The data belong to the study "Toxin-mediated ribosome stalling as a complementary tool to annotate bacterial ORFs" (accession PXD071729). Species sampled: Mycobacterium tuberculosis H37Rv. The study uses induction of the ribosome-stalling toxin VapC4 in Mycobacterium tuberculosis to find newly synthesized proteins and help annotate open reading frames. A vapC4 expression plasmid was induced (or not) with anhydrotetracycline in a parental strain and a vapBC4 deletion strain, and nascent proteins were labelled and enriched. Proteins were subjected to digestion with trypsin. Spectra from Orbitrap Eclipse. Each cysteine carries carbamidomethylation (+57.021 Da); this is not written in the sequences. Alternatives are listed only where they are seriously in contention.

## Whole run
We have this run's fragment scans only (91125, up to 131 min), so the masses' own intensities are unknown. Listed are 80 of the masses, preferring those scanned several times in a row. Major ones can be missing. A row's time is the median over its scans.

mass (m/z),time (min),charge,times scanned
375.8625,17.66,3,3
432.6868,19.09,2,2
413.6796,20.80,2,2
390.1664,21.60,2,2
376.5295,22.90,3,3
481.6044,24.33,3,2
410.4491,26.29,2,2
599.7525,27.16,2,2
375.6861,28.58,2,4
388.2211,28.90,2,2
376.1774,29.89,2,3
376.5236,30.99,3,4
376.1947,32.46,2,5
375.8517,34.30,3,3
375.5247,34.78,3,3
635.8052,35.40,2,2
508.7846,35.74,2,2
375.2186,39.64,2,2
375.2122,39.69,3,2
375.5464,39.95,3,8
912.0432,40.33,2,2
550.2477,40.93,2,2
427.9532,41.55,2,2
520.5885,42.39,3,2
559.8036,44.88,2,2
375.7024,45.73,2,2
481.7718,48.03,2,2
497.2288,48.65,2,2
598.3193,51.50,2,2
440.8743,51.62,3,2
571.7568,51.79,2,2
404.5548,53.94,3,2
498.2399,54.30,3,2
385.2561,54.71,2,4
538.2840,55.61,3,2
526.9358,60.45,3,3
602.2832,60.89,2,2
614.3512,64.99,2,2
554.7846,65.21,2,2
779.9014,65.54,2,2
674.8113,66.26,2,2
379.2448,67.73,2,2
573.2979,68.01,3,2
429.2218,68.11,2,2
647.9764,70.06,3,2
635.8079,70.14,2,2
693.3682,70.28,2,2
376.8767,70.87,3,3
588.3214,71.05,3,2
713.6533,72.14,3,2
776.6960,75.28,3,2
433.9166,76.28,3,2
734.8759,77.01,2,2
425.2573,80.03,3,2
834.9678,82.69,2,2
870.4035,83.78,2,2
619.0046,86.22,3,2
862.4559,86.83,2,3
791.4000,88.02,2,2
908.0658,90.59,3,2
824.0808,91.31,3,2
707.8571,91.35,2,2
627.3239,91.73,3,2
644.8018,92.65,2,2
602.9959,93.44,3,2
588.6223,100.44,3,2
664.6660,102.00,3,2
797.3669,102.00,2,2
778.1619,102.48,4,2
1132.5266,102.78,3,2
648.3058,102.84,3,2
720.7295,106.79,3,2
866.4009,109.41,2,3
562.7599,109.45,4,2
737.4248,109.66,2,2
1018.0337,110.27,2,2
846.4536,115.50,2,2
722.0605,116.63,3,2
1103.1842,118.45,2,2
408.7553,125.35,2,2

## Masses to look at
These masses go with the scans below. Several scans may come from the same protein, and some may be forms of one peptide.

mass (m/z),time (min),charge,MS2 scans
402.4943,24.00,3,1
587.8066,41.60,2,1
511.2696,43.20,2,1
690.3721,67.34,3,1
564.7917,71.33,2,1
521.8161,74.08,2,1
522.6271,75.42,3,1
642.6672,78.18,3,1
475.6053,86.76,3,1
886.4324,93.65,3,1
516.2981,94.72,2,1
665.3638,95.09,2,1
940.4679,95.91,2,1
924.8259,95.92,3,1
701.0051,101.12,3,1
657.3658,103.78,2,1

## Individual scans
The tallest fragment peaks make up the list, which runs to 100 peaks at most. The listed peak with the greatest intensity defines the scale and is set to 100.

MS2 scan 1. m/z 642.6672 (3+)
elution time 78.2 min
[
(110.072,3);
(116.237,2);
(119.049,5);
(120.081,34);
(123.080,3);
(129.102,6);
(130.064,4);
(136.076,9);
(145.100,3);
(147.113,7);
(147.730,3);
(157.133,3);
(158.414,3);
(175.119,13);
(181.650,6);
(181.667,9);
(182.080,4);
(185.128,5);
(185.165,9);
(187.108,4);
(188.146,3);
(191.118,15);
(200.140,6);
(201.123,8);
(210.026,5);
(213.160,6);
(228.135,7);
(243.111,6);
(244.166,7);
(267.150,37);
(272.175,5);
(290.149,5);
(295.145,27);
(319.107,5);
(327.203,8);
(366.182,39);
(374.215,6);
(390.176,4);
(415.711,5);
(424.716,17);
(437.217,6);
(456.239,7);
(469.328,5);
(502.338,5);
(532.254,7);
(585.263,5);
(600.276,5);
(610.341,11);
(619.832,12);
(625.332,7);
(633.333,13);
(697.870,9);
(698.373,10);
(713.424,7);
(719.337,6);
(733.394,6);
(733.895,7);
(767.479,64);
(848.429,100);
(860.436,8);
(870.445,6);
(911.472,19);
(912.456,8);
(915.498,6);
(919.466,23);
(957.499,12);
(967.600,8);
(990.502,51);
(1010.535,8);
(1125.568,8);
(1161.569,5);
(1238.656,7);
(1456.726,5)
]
Best hit: AFNQAGVLDVSDVHVAQR
Reliability: almost certain
Protein: RecBCD enzyme subunit RecD (recD, P9WHJ1)
Labelled peaks:
110.072	imm(H)
120.081	imm(F)
175.119	y1
191.118	a2
228.135	int. AGV
374.215	y3
390.176	int. FNQ
456.239	y8^2
532.254	b5
610.341	y5
619.832	y11^2
697.870	y13^2
698.373	y13^2+i
733.394	y14^2
733.895	y14^2+i
911.472	y8
919.466	y17-NH3^2
1010.535	y9
1125.568	y10
1238.656	y11
Looks chimeric with: NGM(ox)SIPPALTLR (2+, m/z 643.35): b3 319.107, y4 502.338, y7 767.479, y9 967.600

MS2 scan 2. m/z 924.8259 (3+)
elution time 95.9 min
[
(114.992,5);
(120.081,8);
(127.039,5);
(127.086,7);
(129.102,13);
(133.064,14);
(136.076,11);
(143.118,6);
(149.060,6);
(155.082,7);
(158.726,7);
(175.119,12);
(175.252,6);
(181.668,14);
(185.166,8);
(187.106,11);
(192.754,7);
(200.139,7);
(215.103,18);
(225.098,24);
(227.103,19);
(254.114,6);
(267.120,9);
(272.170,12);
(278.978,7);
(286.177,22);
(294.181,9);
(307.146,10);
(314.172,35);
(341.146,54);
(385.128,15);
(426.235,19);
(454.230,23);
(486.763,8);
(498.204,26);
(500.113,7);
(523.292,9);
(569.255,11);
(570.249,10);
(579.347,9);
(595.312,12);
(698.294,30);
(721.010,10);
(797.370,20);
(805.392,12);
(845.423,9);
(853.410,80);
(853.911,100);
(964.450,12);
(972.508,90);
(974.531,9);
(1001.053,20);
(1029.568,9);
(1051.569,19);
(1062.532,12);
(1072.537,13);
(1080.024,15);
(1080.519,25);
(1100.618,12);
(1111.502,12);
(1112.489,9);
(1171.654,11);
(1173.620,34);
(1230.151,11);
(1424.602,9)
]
Best hit: VDVIDETGATVSSTLLAKPPSTSAVASR
Reliability: highly likely
Protein: Conserved alanine valine rich protein (Rv3212, O05854)
Labelled peaks:
175.119	y1
187.106	a2
215.103	b2
286.177	a3
314.172	b3
486.763	y10^2
972.508	y10
1001.053	y21^2
1051.569	y22^2
1100.618	y11
1171.654	y12
1173.620	y24^2
1230.151	y25^2

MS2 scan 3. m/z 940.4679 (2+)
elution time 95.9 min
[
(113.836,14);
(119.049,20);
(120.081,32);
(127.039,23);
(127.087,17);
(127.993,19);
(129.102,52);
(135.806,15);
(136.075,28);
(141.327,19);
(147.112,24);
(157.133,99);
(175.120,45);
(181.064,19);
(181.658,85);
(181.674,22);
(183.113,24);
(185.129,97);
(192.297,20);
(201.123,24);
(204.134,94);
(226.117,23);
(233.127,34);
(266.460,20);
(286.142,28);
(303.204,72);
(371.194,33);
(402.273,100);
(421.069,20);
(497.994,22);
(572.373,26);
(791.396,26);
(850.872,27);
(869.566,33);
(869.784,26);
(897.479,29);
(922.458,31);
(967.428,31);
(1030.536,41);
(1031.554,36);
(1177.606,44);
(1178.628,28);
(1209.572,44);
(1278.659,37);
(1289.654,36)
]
Best hit: ALADSGSTFDDIDAVVVGK
Reliability: almost certain
Protein: Probable lipid carrier protein or keto acyl-CoA thiolase Ltp3 (ltp3, I6YGD8)
Labelled peaks:
120.081	imm(F)
129.102	y1-H2O
147.112	y1
157.133	a2
185.129	b2
204.134	y2
286.142	int. DAV
303.204	y3
371.194	b4
402.273	y4
572.373	y6
1030.536	y10
1177.606	y11
1278.659	y12

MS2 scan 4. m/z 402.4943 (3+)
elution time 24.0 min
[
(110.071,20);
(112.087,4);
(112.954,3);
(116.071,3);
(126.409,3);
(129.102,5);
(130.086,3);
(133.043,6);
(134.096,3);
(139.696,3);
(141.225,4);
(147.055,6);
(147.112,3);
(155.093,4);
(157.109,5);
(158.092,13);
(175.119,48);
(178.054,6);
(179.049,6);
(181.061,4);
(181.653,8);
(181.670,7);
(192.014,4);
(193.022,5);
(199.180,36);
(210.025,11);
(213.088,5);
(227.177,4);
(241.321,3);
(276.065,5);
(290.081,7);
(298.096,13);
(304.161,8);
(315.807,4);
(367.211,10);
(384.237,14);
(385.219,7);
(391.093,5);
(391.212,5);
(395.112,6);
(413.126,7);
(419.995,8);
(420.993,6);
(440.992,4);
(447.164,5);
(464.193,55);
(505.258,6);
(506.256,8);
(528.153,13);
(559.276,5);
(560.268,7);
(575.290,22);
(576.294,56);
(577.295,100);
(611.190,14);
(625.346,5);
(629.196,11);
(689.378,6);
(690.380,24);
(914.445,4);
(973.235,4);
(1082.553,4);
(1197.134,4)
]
Best hit: HCDDTICER
Reliability: almost certain
Protein: Mycothione reductase (mtr, P9WHH3)
Labelled peaks:
110.071	imm(H)
112.087	imm(R-NH3)
133.043	imm(C(cam))
157.109	y1-H2O
158.092	y1-NH3
175.119	y1
298.096	b2
304.161	y2
391.093	int. CDD
395.112	b3-H2O
413.126	b3
447.164	y3-NH3
464.193	y3
528.153	b4
559.276	y4-H2O
611.190	b5-H2O
629.196	b5

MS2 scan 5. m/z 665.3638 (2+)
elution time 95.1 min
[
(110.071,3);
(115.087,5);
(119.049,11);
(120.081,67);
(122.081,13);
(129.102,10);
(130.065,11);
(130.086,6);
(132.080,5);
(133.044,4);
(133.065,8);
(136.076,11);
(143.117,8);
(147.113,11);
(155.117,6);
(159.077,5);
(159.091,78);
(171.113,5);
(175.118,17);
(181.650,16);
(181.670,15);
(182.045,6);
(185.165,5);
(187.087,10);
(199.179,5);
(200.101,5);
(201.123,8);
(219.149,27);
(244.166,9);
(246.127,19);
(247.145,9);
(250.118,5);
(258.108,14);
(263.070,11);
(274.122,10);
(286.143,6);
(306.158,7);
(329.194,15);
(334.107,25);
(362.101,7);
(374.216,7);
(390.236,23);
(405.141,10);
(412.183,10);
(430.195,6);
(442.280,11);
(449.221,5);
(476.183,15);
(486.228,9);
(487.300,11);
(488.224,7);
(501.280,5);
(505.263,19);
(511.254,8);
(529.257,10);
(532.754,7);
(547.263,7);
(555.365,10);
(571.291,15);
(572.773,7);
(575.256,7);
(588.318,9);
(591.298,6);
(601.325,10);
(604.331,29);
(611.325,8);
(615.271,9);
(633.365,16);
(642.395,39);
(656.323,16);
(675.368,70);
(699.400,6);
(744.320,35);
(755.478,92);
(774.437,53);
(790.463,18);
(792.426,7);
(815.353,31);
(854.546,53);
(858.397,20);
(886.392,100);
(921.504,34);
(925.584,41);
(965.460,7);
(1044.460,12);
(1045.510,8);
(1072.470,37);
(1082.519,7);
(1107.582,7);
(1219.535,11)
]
Best hit: AADM(ox)AVLSLLGPR
Reliability: almost certain
Protein: Conserved protein (Rv0811c, I6X9V3)
Labelled peaks:
115.087	a2
175.118	y1
258.108	b3
329.194	y3
334.107	int. ADM(ox)
405.141	b4
412.183	b5-CH4SO
442.280	y4
476.183	b5
511.254	b6-CH4SO
555.365	y5
575.256	b6
633.365	precursor-CH4SO^2
642.395	y6
755.478	y7
854.546	y8
925.584	y9
Looks chimeric with: RVDDEEAAWFVAVDSGVK (3+, m/z 664.99): y1 147.113, y4 390.236, b4 486.228, y5 505.263, y6 604.331, b5 615.271, y7 675.368, b6 744.320, y8 774.437, b7 815.353, b8 886.392, y9 921.504, b9 1072.470, y10 1107.582, b10 1219.535

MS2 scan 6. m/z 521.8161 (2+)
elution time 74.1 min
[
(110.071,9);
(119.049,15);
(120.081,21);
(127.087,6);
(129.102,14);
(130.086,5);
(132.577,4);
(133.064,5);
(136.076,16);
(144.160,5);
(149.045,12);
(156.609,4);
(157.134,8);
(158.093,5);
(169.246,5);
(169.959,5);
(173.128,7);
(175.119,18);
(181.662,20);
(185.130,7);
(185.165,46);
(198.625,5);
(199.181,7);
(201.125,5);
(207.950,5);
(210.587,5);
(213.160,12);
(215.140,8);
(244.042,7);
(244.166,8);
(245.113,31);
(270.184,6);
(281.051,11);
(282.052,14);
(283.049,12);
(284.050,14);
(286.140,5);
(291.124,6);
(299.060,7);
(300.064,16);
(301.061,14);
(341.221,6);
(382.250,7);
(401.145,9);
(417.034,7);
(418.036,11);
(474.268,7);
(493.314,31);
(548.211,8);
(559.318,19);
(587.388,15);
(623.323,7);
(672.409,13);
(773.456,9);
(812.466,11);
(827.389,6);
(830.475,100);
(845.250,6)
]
Best hit: VIGTLAEAIR
Reliability: almost certain
Protein: RecBCD enzyme subunit RecD (recD, P9WHJ1)
Labelled peaks:
158.093	y1-NH3
175.119	y1
185.165	a2
213.160	b2
270.184	b3
559.318	y5
672.409	y6
773.456	y7
812.466	y8-H2O
830.475	y8

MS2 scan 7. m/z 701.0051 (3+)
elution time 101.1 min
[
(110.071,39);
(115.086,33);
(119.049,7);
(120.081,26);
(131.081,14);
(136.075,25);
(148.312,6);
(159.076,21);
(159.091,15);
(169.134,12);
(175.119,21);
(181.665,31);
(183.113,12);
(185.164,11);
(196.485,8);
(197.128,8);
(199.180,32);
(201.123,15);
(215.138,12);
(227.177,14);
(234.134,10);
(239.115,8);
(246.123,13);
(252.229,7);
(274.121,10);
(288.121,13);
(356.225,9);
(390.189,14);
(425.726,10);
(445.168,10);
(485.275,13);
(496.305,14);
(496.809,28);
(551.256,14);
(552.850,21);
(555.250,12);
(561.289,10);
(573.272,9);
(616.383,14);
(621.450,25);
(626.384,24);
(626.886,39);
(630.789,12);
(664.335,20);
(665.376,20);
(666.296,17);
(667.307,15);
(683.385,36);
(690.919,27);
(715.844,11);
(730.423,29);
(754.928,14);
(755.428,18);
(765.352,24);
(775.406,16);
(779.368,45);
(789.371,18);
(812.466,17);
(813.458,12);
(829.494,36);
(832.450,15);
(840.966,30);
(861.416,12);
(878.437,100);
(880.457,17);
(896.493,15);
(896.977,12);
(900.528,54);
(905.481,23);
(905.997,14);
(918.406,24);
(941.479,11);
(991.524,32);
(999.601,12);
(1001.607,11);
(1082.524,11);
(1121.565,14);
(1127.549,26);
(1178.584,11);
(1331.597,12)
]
Best hit: LLEEWVADQVEAYQHDR
Reliability: almost certain
Protein: Endoribonuclease YbeY (ybeY, P9WGX9)
Labelled peaks:
110.071	imm(H)
136.075	imm(Y)
159.091	imm(W)
175.119	y1
199.180	a2
227.177	b2
573.272	y9^2
630.789	y10^2
666.296	y11^2
715.844	y12^2
789.371	y6
918.406	y7
1331.597	y11
Looks chimeric with: SAEVADAIGTSTVAVNSLLQR (3+, m/z 701.38): b2 159.076, b3 288.121, y5 616.383, y6 730.423, y7 829.494, y8 900.528, y9 999.601

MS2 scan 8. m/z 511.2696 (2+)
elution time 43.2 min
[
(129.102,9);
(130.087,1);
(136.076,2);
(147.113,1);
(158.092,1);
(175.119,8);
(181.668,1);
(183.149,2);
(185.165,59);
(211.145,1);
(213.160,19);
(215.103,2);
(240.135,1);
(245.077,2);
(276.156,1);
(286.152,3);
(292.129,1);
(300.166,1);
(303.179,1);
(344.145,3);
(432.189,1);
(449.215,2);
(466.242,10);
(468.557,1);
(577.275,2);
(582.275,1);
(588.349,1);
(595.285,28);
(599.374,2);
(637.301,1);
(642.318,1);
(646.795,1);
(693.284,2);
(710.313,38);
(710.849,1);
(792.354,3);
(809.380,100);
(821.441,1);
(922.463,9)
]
Best hit: VIVDEYQR
Reliability: almost certain
Protein: Mycothione reductase (mtr, P9WHH3)
Labelled peaks:
136.076	imm(Y)
158.092	y1-NH3
175.119	y1
185.165	a2
213.160	b2
215.103	int. VD
245.077	int. DE
286.152	y2-NH3
292.129	int. YQ
303.179	y2
344.145	int. VDE
449.215	y3-NH3
466.242	y3
577.275	y4-H2O
595.285	y4
693.284	y5-NH3
710.313	y5
792.354	y6-NH3
809.380	y6
922.463	y7

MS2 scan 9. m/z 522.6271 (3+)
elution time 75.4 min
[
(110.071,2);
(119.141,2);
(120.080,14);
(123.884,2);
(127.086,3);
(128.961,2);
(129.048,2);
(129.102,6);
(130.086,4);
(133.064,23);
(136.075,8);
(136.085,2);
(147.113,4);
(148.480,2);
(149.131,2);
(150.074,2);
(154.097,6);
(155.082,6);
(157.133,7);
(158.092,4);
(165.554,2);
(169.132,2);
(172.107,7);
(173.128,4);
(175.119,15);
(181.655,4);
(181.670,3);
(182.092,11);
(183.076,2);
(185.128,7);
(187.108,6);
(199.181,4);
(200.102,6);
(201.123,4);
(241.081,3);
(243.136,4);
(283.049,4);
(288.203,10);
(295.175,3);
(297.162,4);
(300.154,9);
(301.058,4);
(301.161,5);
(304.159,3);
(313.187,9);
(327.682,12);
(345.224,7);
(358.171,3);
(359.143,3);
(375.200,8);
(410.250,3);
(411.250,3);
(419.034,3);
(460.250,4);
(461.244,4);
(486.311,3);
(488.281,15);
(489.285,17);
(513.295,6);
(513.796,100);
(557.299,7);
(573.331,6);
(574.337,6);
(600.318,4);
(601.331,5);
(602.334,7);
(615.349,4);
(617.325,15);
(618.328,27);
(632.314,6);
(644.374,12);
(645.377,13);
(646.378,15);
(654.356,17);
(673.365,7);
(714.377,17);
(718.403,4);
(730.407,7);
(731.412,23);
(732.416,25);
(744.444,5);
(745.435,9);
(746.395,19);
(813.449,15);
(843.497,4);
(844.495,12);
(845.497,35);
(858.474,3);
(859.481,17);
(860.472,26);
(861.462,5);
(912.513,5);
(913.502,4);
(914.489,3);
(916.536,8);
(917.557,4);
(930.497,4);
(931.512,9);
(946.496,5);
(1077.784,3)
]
Best hit: LRSELDVVPPGDLR
Reliability: highly likely
Protein: Putative gluconeogenesis factor (Rv1422, P9WMU5)
Labelled peaks:
127.086	b2-NH3^2
158.092	y1-NH3
175.119	y1
288.203	y2
327.682	y6^2
460.250	y4
557.299	y5
654.356	y6
714.377	b6
813.449	b7
912.513	b8
Looks chimeric with: LADVALDIGR (2+, m/z 521.80): b2 185.128, b3 300.154, y3 345.224, y5 573.331, y6 644.374

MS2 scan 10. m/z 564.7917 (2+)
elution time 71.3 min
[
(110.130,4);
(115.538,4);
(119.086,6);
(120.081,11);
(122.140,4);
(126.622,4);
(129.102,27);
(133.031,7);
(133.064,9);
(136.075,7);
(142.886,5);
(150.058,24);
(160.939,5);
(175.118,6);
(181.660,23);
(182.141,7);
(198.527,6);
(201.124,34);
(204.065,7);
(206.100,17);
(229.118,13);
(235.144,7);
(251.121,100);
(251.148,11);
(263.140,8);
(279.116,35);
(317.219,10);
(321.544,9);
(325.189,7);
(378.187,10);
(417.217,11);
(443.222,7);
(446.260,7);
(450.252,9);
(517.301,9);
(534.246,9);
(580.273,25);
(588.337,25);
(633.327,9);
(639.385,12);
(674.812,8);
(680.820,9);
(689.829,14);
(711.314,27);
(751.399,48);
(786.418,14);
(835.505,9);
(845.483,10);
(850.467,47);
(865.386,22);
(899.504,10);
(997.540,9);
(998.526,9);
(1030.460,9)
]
Best hit: MFVYAAEVAK
Reliability: almost certain
Protein: Mycothione reductase (mtr, P9WHH3)
Labelled peaks:
120.081	imm(F)
129.102	y1-H2O
136.075	imm(Y)
201.124	y2-NH3
229.118	int. EV
235.144	int. VY-CO
251.121	a2
263.140	int. VY
279.116	b2
317.219	y3
378.187	b3
446.260	y4
517.301	y5
588.337	y6
751.399	y7
850.467	y8
997.540	y9

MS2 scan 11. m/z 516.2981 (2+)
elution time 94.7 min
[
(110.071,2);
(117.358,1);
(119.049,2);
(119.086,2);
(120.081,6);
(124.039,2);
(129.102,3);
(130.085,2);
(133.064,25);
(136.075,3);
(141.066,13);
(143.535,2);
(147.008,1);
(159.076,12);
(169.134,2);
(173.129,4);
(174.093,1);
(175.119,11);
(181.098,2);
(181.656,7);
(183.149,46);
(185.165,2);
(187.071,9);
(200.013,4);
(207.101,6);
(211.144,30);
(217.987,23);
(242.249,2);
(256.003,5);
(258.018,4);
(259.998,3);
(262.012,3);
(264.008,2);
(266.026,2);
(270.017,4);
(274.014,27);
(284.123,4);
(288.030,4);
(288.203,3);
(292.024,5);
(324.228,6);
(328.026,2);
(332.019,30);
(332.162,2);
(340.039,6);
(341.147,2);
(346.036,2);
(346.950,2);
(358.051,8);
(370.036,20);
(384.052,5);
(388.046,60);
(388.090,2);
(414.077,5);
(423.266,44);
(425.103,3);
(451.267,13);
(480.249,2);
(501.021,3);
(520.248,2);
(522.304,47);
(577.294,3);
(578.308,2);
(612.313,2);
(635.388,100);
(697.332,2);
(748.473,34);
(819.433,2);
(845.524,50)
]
Best hit: GEPLLAYLR
Reliability: almost certain
Protein: Conserved protein (Rv0811c, I6X9V3)
Labelled peaks:
136.075	imm(Y)
159.076	a2
175.119	y1
183.149	int. PL-CO
187.071	b2
211.144	int. PL
284.123	b3
288.203	y2
324.228	int. PLL
423.266	y7^2
451.267	y3
522.304	y4
635.388	y5
748.473	y6
845.524	y7

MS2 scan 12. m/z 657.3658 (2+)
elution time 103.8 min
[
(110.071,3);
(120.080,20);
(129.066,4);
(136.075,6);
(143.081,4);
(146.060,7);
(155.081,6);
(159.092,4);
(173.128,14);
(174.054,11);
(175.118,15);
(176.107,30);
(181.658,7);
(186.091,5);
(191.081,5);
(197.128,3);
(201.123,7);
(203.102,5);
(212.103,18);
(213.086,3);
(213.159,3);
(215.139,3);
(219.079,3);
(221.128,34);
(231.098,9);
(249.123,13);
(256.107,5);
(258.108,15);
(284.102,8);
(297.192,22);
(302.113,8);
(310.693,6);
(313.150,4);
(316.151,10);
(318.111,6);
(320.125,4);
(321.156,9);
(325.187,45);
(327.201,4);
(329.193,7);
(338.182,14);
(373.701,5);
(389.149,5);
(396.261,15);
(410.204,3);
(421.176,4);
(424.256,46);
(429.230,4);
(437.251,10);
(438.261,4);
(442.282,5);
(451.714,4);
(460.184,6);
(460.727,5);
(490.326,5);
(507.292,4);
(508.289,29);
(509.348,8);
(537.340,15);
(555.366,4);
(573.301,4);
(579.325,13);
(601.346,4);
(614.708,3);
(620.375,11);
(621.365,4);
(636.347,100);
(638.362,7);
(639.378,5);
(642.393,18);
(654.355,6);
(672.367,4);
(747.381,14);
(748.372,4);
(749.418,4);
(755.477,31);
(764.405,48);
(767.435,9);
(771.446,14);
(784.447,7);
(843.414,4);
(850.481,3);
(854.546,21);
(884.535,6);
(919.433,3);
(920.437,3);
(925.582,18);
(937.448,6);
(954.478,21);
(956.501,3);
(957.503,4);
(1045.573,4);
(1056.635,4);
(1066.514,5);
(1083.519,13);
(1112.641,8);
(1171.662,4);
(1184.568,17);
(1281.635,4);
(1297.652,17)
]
Compared with scan 5, this peptide measures about 16.00 Da lighter. The peaks in common include scan 5's y1, y3, y4, y5, y6, y7, y8 and y9. Moved by the same mass: scan 5's b4 to 389.149, b5 to 460.184.
Best hit: AADMAVLSLLGPR
Reliability: highly likely
Protein: Conserved protein (Rv0811c, I6X9V3)
Labelled peaks:
143.081	b2
175.118	y1
258.108	b3
329.193	y3
389.149	b4
442.282	y4
460.184	b5
555.366	y5
642.393	y6
755.477	y7
854.546	y8
925.582	y9
Looks chimeric with: SIDLINQLAGLR (2+, m/z 656.88): b2 201.123, b3 316.151, y7 771.446, y8 884.535, y10 1112.641

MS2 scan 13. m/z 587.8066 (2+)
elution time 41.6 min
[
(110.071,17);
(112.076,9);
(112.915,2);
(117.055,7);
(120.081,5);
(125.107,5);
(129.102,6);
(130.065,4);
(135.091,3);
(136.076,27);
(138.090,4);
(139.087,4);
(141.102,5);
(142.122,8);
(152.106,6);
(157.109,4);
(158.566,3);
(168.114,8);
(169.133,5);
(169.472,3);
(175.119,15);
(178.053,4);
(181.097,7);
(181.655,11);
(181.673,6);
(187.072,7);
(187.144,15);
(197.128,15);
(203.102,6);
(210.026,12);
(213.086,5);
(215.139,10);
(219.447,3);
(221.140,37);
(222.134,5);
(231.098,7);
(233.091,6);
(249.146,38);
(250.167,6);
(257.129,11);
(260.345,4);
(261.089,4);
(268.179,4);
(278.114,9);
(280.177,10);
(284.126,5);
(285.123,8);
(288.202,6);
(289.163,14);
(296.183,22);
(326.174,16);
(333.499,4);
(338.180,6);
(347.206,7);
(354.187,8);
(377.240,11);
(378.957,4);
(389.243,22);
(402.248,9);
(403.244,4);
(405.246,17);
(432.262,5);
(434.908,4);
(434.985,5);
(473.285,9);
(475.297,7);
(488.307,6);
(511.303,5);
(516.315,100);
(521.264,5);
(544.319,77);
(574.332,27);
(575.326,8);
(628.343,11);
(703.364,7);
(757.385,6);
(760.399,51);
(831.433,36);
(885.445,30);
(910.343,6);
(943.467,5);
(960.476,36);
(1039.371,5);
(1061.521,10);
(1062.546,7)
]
Best hit: LTEAGETAIGGR
Reliability: almost certain
Protein: Probable lipid carrier protein or keto acyl-CoA thiolase Ltp3 (ltp3, I6YGD8)
Labelled peaks:
157.109	y1-H2O
175.119	y1
187.144	a2
197.128	b2-H2O
215.139	b2
289.163	y3
326.174	b3-H2O
402.248	y4
473.285	y5
574.332	y6
703.364	y7
760.399	y8
831.433	y9
943.467	b10
960.476	y10
1061.521	y11

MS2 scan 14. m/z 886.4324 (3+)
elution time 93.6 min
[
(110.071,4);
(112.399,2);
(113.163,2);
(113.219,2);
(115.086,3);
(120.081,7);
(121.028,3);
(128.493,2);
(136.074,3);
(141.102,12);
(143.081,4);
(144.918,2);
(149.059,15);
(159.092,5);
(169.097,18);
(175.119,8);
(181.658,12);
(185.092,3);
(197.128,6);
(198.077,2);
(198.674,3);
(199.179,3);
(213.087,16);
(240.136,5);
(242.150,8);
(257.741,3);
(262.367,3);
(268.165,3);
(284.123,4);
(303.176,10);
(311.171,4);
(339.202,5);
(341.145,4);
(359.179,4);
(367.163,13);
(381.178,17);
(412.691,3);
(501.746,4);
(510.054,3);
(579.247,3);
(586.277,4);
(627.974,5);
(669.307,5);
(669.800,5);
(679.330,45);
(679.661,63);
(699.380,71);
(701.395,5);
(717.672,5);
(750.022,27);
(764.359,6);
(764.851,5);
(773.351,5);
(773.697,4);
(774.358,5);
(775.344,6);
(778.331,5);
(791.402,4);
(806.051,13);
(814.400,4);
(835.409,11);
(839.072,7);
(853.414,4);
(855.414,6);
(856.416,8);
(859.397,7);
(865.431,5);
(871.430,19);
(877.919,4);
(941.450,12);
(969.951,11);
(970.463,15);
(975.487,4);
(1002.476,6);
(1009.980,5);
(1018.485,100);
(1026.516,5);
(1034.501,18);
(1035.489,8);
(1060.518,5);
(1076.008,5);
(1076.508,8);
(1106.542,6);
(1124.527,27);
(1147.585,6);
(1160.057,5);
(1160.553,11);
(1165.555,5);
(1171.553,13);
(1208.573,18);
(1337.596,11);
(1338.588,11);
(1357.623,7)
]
Best hit: AAVPAPDPGPDAGAIWHYGDPLGEQR
Reliability: almost certain
Protein: Conserved protein (Rv0811c, I6X9V3)
Labelled peaks:
110.071	imm(H)
115.086	a2
136.074	imm(Y)
141.102	int. PA-CO
143.081	b2
159.092	imm(W)
169.097	int. PA
175.119	y1
185.092	int. PD-CO
197.128	int. VP
213.087	int. PD
242.150	b3
268.165	int. AVP
284.123	int. APD
303.176	y2
339.202	b4
341.145	int. GPDA
367.163	int. PDPG
381.178	int. PAPD
586.277	y10^2
679.330	y11^2
699.380	y6
806.051	y23^3
814.400	y7
835.409	y15^2
839.072	y24^3
853.414	y8-H2O
871.430	y8
941.450	y17^2
969.951	y18^2
970.463	b11-H2O
1009.980	y19-NH3^2
1018.485	y19^2
1034.501	y9
1076.008	y20^2
1076.508	y20^2+i
1124.527	y21^2
1160.057	y22^2
1160.553	y22^2+i
1171.553	y10
1208.573	y23^2
1357.623	y11

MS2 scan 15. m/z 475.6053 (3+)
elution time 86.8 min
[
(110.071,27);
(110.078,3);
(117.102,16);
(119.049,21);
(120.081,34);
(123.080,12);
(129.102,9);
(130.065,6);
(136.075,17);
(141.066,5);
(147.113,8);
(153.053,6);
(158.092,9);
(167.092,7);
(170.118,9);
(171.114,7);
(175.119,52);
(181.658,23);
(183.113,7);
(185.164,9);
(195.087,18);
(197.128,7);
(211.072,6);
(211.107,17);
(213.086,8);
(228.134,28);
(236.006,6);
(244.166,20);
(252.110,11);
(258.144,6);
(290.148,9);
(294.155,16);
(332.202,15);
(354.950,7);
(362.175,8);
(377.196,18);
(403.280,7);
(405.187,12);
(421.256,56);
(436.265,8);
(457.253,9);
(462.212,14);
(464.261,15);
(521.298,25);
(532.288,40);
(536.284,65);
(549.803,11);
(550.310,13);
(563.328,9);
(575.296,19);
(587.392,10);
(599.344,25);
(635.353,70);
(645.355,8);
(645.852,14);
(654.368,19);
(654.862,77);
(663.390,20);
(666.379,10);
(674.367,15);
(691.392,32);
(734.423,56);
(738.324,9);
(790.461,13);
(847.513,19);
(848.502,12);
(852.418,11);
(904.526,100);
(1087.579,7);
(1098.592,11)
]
Best hit: VQVGHGLVVDFVR
Reliability: almost certain
Protein: Phosphopantetheine adenylyltransferase (coaD, P9WPA5)
Labelled peaks:
110.071	imm(H)
120.081	imm(F)
158.092	y1-NH3
167.092	int. GH-CO
171.114	int. GL
175.119	y1
195.087	int. GH
211.107	b2-NH3
228.134	b2
252.110	int. GHG
294.155	int. VGH
421.256	y3
436.265	b9-H2O^2
521.298	y9^2
536.284	y4
549.803	y10^2
550.310	y10^2+i
599.344	y11^2
635.353	y5
654.368	y12-H2O^2
654.862	y12-NH3^2
674.367	b7-NH3
691.392	b7
734.423	y6
790.461	b8
847.513	y7
904.526	y8

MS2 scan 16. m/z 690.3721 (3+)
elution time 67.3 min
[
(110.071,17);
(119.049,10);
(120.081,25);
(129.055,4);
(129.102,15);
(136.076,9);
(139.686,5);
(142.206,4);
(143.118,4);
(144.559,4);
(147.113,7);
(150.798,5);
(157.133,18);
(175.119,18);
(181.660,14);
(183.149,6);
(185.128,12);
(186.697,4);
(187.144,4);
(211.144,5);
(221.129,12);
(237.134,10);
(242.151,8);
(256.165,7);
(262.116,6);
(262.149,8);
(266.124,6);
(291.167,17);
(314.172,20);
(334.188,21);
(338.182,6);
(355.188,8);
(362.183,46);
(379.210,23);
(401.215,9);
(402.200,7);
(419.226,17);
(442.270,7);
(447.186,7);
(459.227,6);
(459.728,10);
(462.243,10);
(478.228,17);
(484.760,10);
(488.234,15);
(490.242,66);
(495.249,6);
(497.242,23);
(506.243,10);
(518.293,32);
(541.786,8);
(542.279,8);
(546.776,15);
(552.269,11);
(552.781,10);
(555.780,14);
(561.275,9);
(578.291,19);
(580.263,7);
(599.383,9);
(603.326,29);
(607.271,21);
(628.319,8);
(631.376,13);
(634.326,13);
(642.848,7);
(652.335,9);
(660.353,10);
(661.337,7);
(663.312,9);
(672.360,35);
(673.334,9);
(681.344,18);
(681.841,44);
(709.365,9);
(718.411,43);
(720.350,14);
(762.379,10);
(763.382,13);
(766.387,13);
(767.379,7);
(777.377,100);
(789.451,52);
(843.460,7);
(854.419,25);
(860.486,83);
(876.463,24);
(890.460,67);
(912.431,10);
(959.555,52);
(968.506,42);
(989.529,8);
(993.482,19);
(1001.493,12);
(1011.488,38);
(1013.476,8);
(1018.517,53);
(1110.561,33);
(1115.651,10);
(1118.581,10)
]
Best hit: VHTAGSVGGSTGVVAASLVQSGK
Reliability: almost certain
Protein: Probable lipid carrier protein or keto acyl-CoA thiolase Ltp3 (ltp3, I6YGD8)
Labelled peaks:
110.071	imm(H)
129.102	y1-H2O
147.113	y1
237.134	b2
242.151	int. VAA
256.165	int. GVV
291.167	y3
338.182	b3
355.188	b8^2
401.215	y4-H2O
402.200	y4-NH3
419.226	y4
497.242	b12-H2O^2
506.243	b12^2
518.293	y5
546.776	b13-H2O^2
555.780	b13^2
631.376	y6
634.326	b7-H2O
652.335	b7
672.360	y15-NH3^2
709.365	b8
718.411	y7
766.387	b9
789.451	y8
843.460	y9-NH3
860.486	y9
959.555	y10
993.482	b12-H2O
1011.488	b12
1110.561	b13
1115.651	y12

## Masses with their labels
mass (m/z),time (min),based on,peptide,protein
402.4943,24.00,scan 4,HCDDTICER,mtr
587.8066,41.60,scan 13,LTEAGETAIGGR,ltp3
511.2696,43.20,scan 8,VIVDEYQR,mtr
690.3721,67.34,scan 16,VHTAGSVGGSTGVVAASLVQSGK,ltp3
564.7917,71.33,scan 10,MFVYAAEVAK,mtr
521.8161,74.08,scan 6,VIGTLAEAIR,recD
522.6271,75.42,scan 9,LRSELDVVPPGDLR,Rv1422
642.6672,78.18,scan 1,AFNQAGVLDVSDVHVAQR,recD
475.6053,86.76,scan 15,VQVGHGLVVDFVR,coaD
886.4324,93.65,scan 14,AAVPAPDPGPDAGAIWHYGDPLGEQR,Conserved protein (I6X9V3)
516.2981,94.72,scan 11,GEPLLAYLR,Conserved protein (I6X9V3)
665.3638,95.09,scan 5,AADM(ox)AVLSLLGPR,Conserved protein (I6X9V3)
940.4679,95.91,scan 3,ALADSGSTFDDIDAVVVGK,ltp3
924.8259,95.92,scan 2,VDVIDETGATVSSTLLAKPPSTSAVASR,Conserved alanine valine rich protein (O05854)
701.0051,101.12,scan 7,LLEEWVADQVEAYQHDR,ybeY
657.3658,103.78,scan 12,AADMAVLSLLGPR,Conserved protein (I6X9V3)

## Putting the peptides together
- Scans 1 and 6: 2 peptides of RecBCD enzyme subunit RecD (recD, P9WHJ1). These scans cover residues 18-35 and 337-346 of its 575 residues.
- Scans 3, 13 and 16: 3 peptides of Probable lipid carrier protein or keto acyl-CoA thiolase Ltp3 (ltp3, I6YGD8). These scans cover residues 36-54, 83-105 and 311-322 of its 394 residues.
- Scans 4, 8 and 10: 3 peptides of Mycothione reductase (mtr, P9WHH3). These scans cover residues 49-58, 210-218 and 287-294 of its 459 residues.
- Scans 5, 11, 12 and 14: 3 peptides of Conserved protein (Rv0811c, I6X9V3). These scans cover residues 2-27, 105-113 and 125-137 of its 368 residues.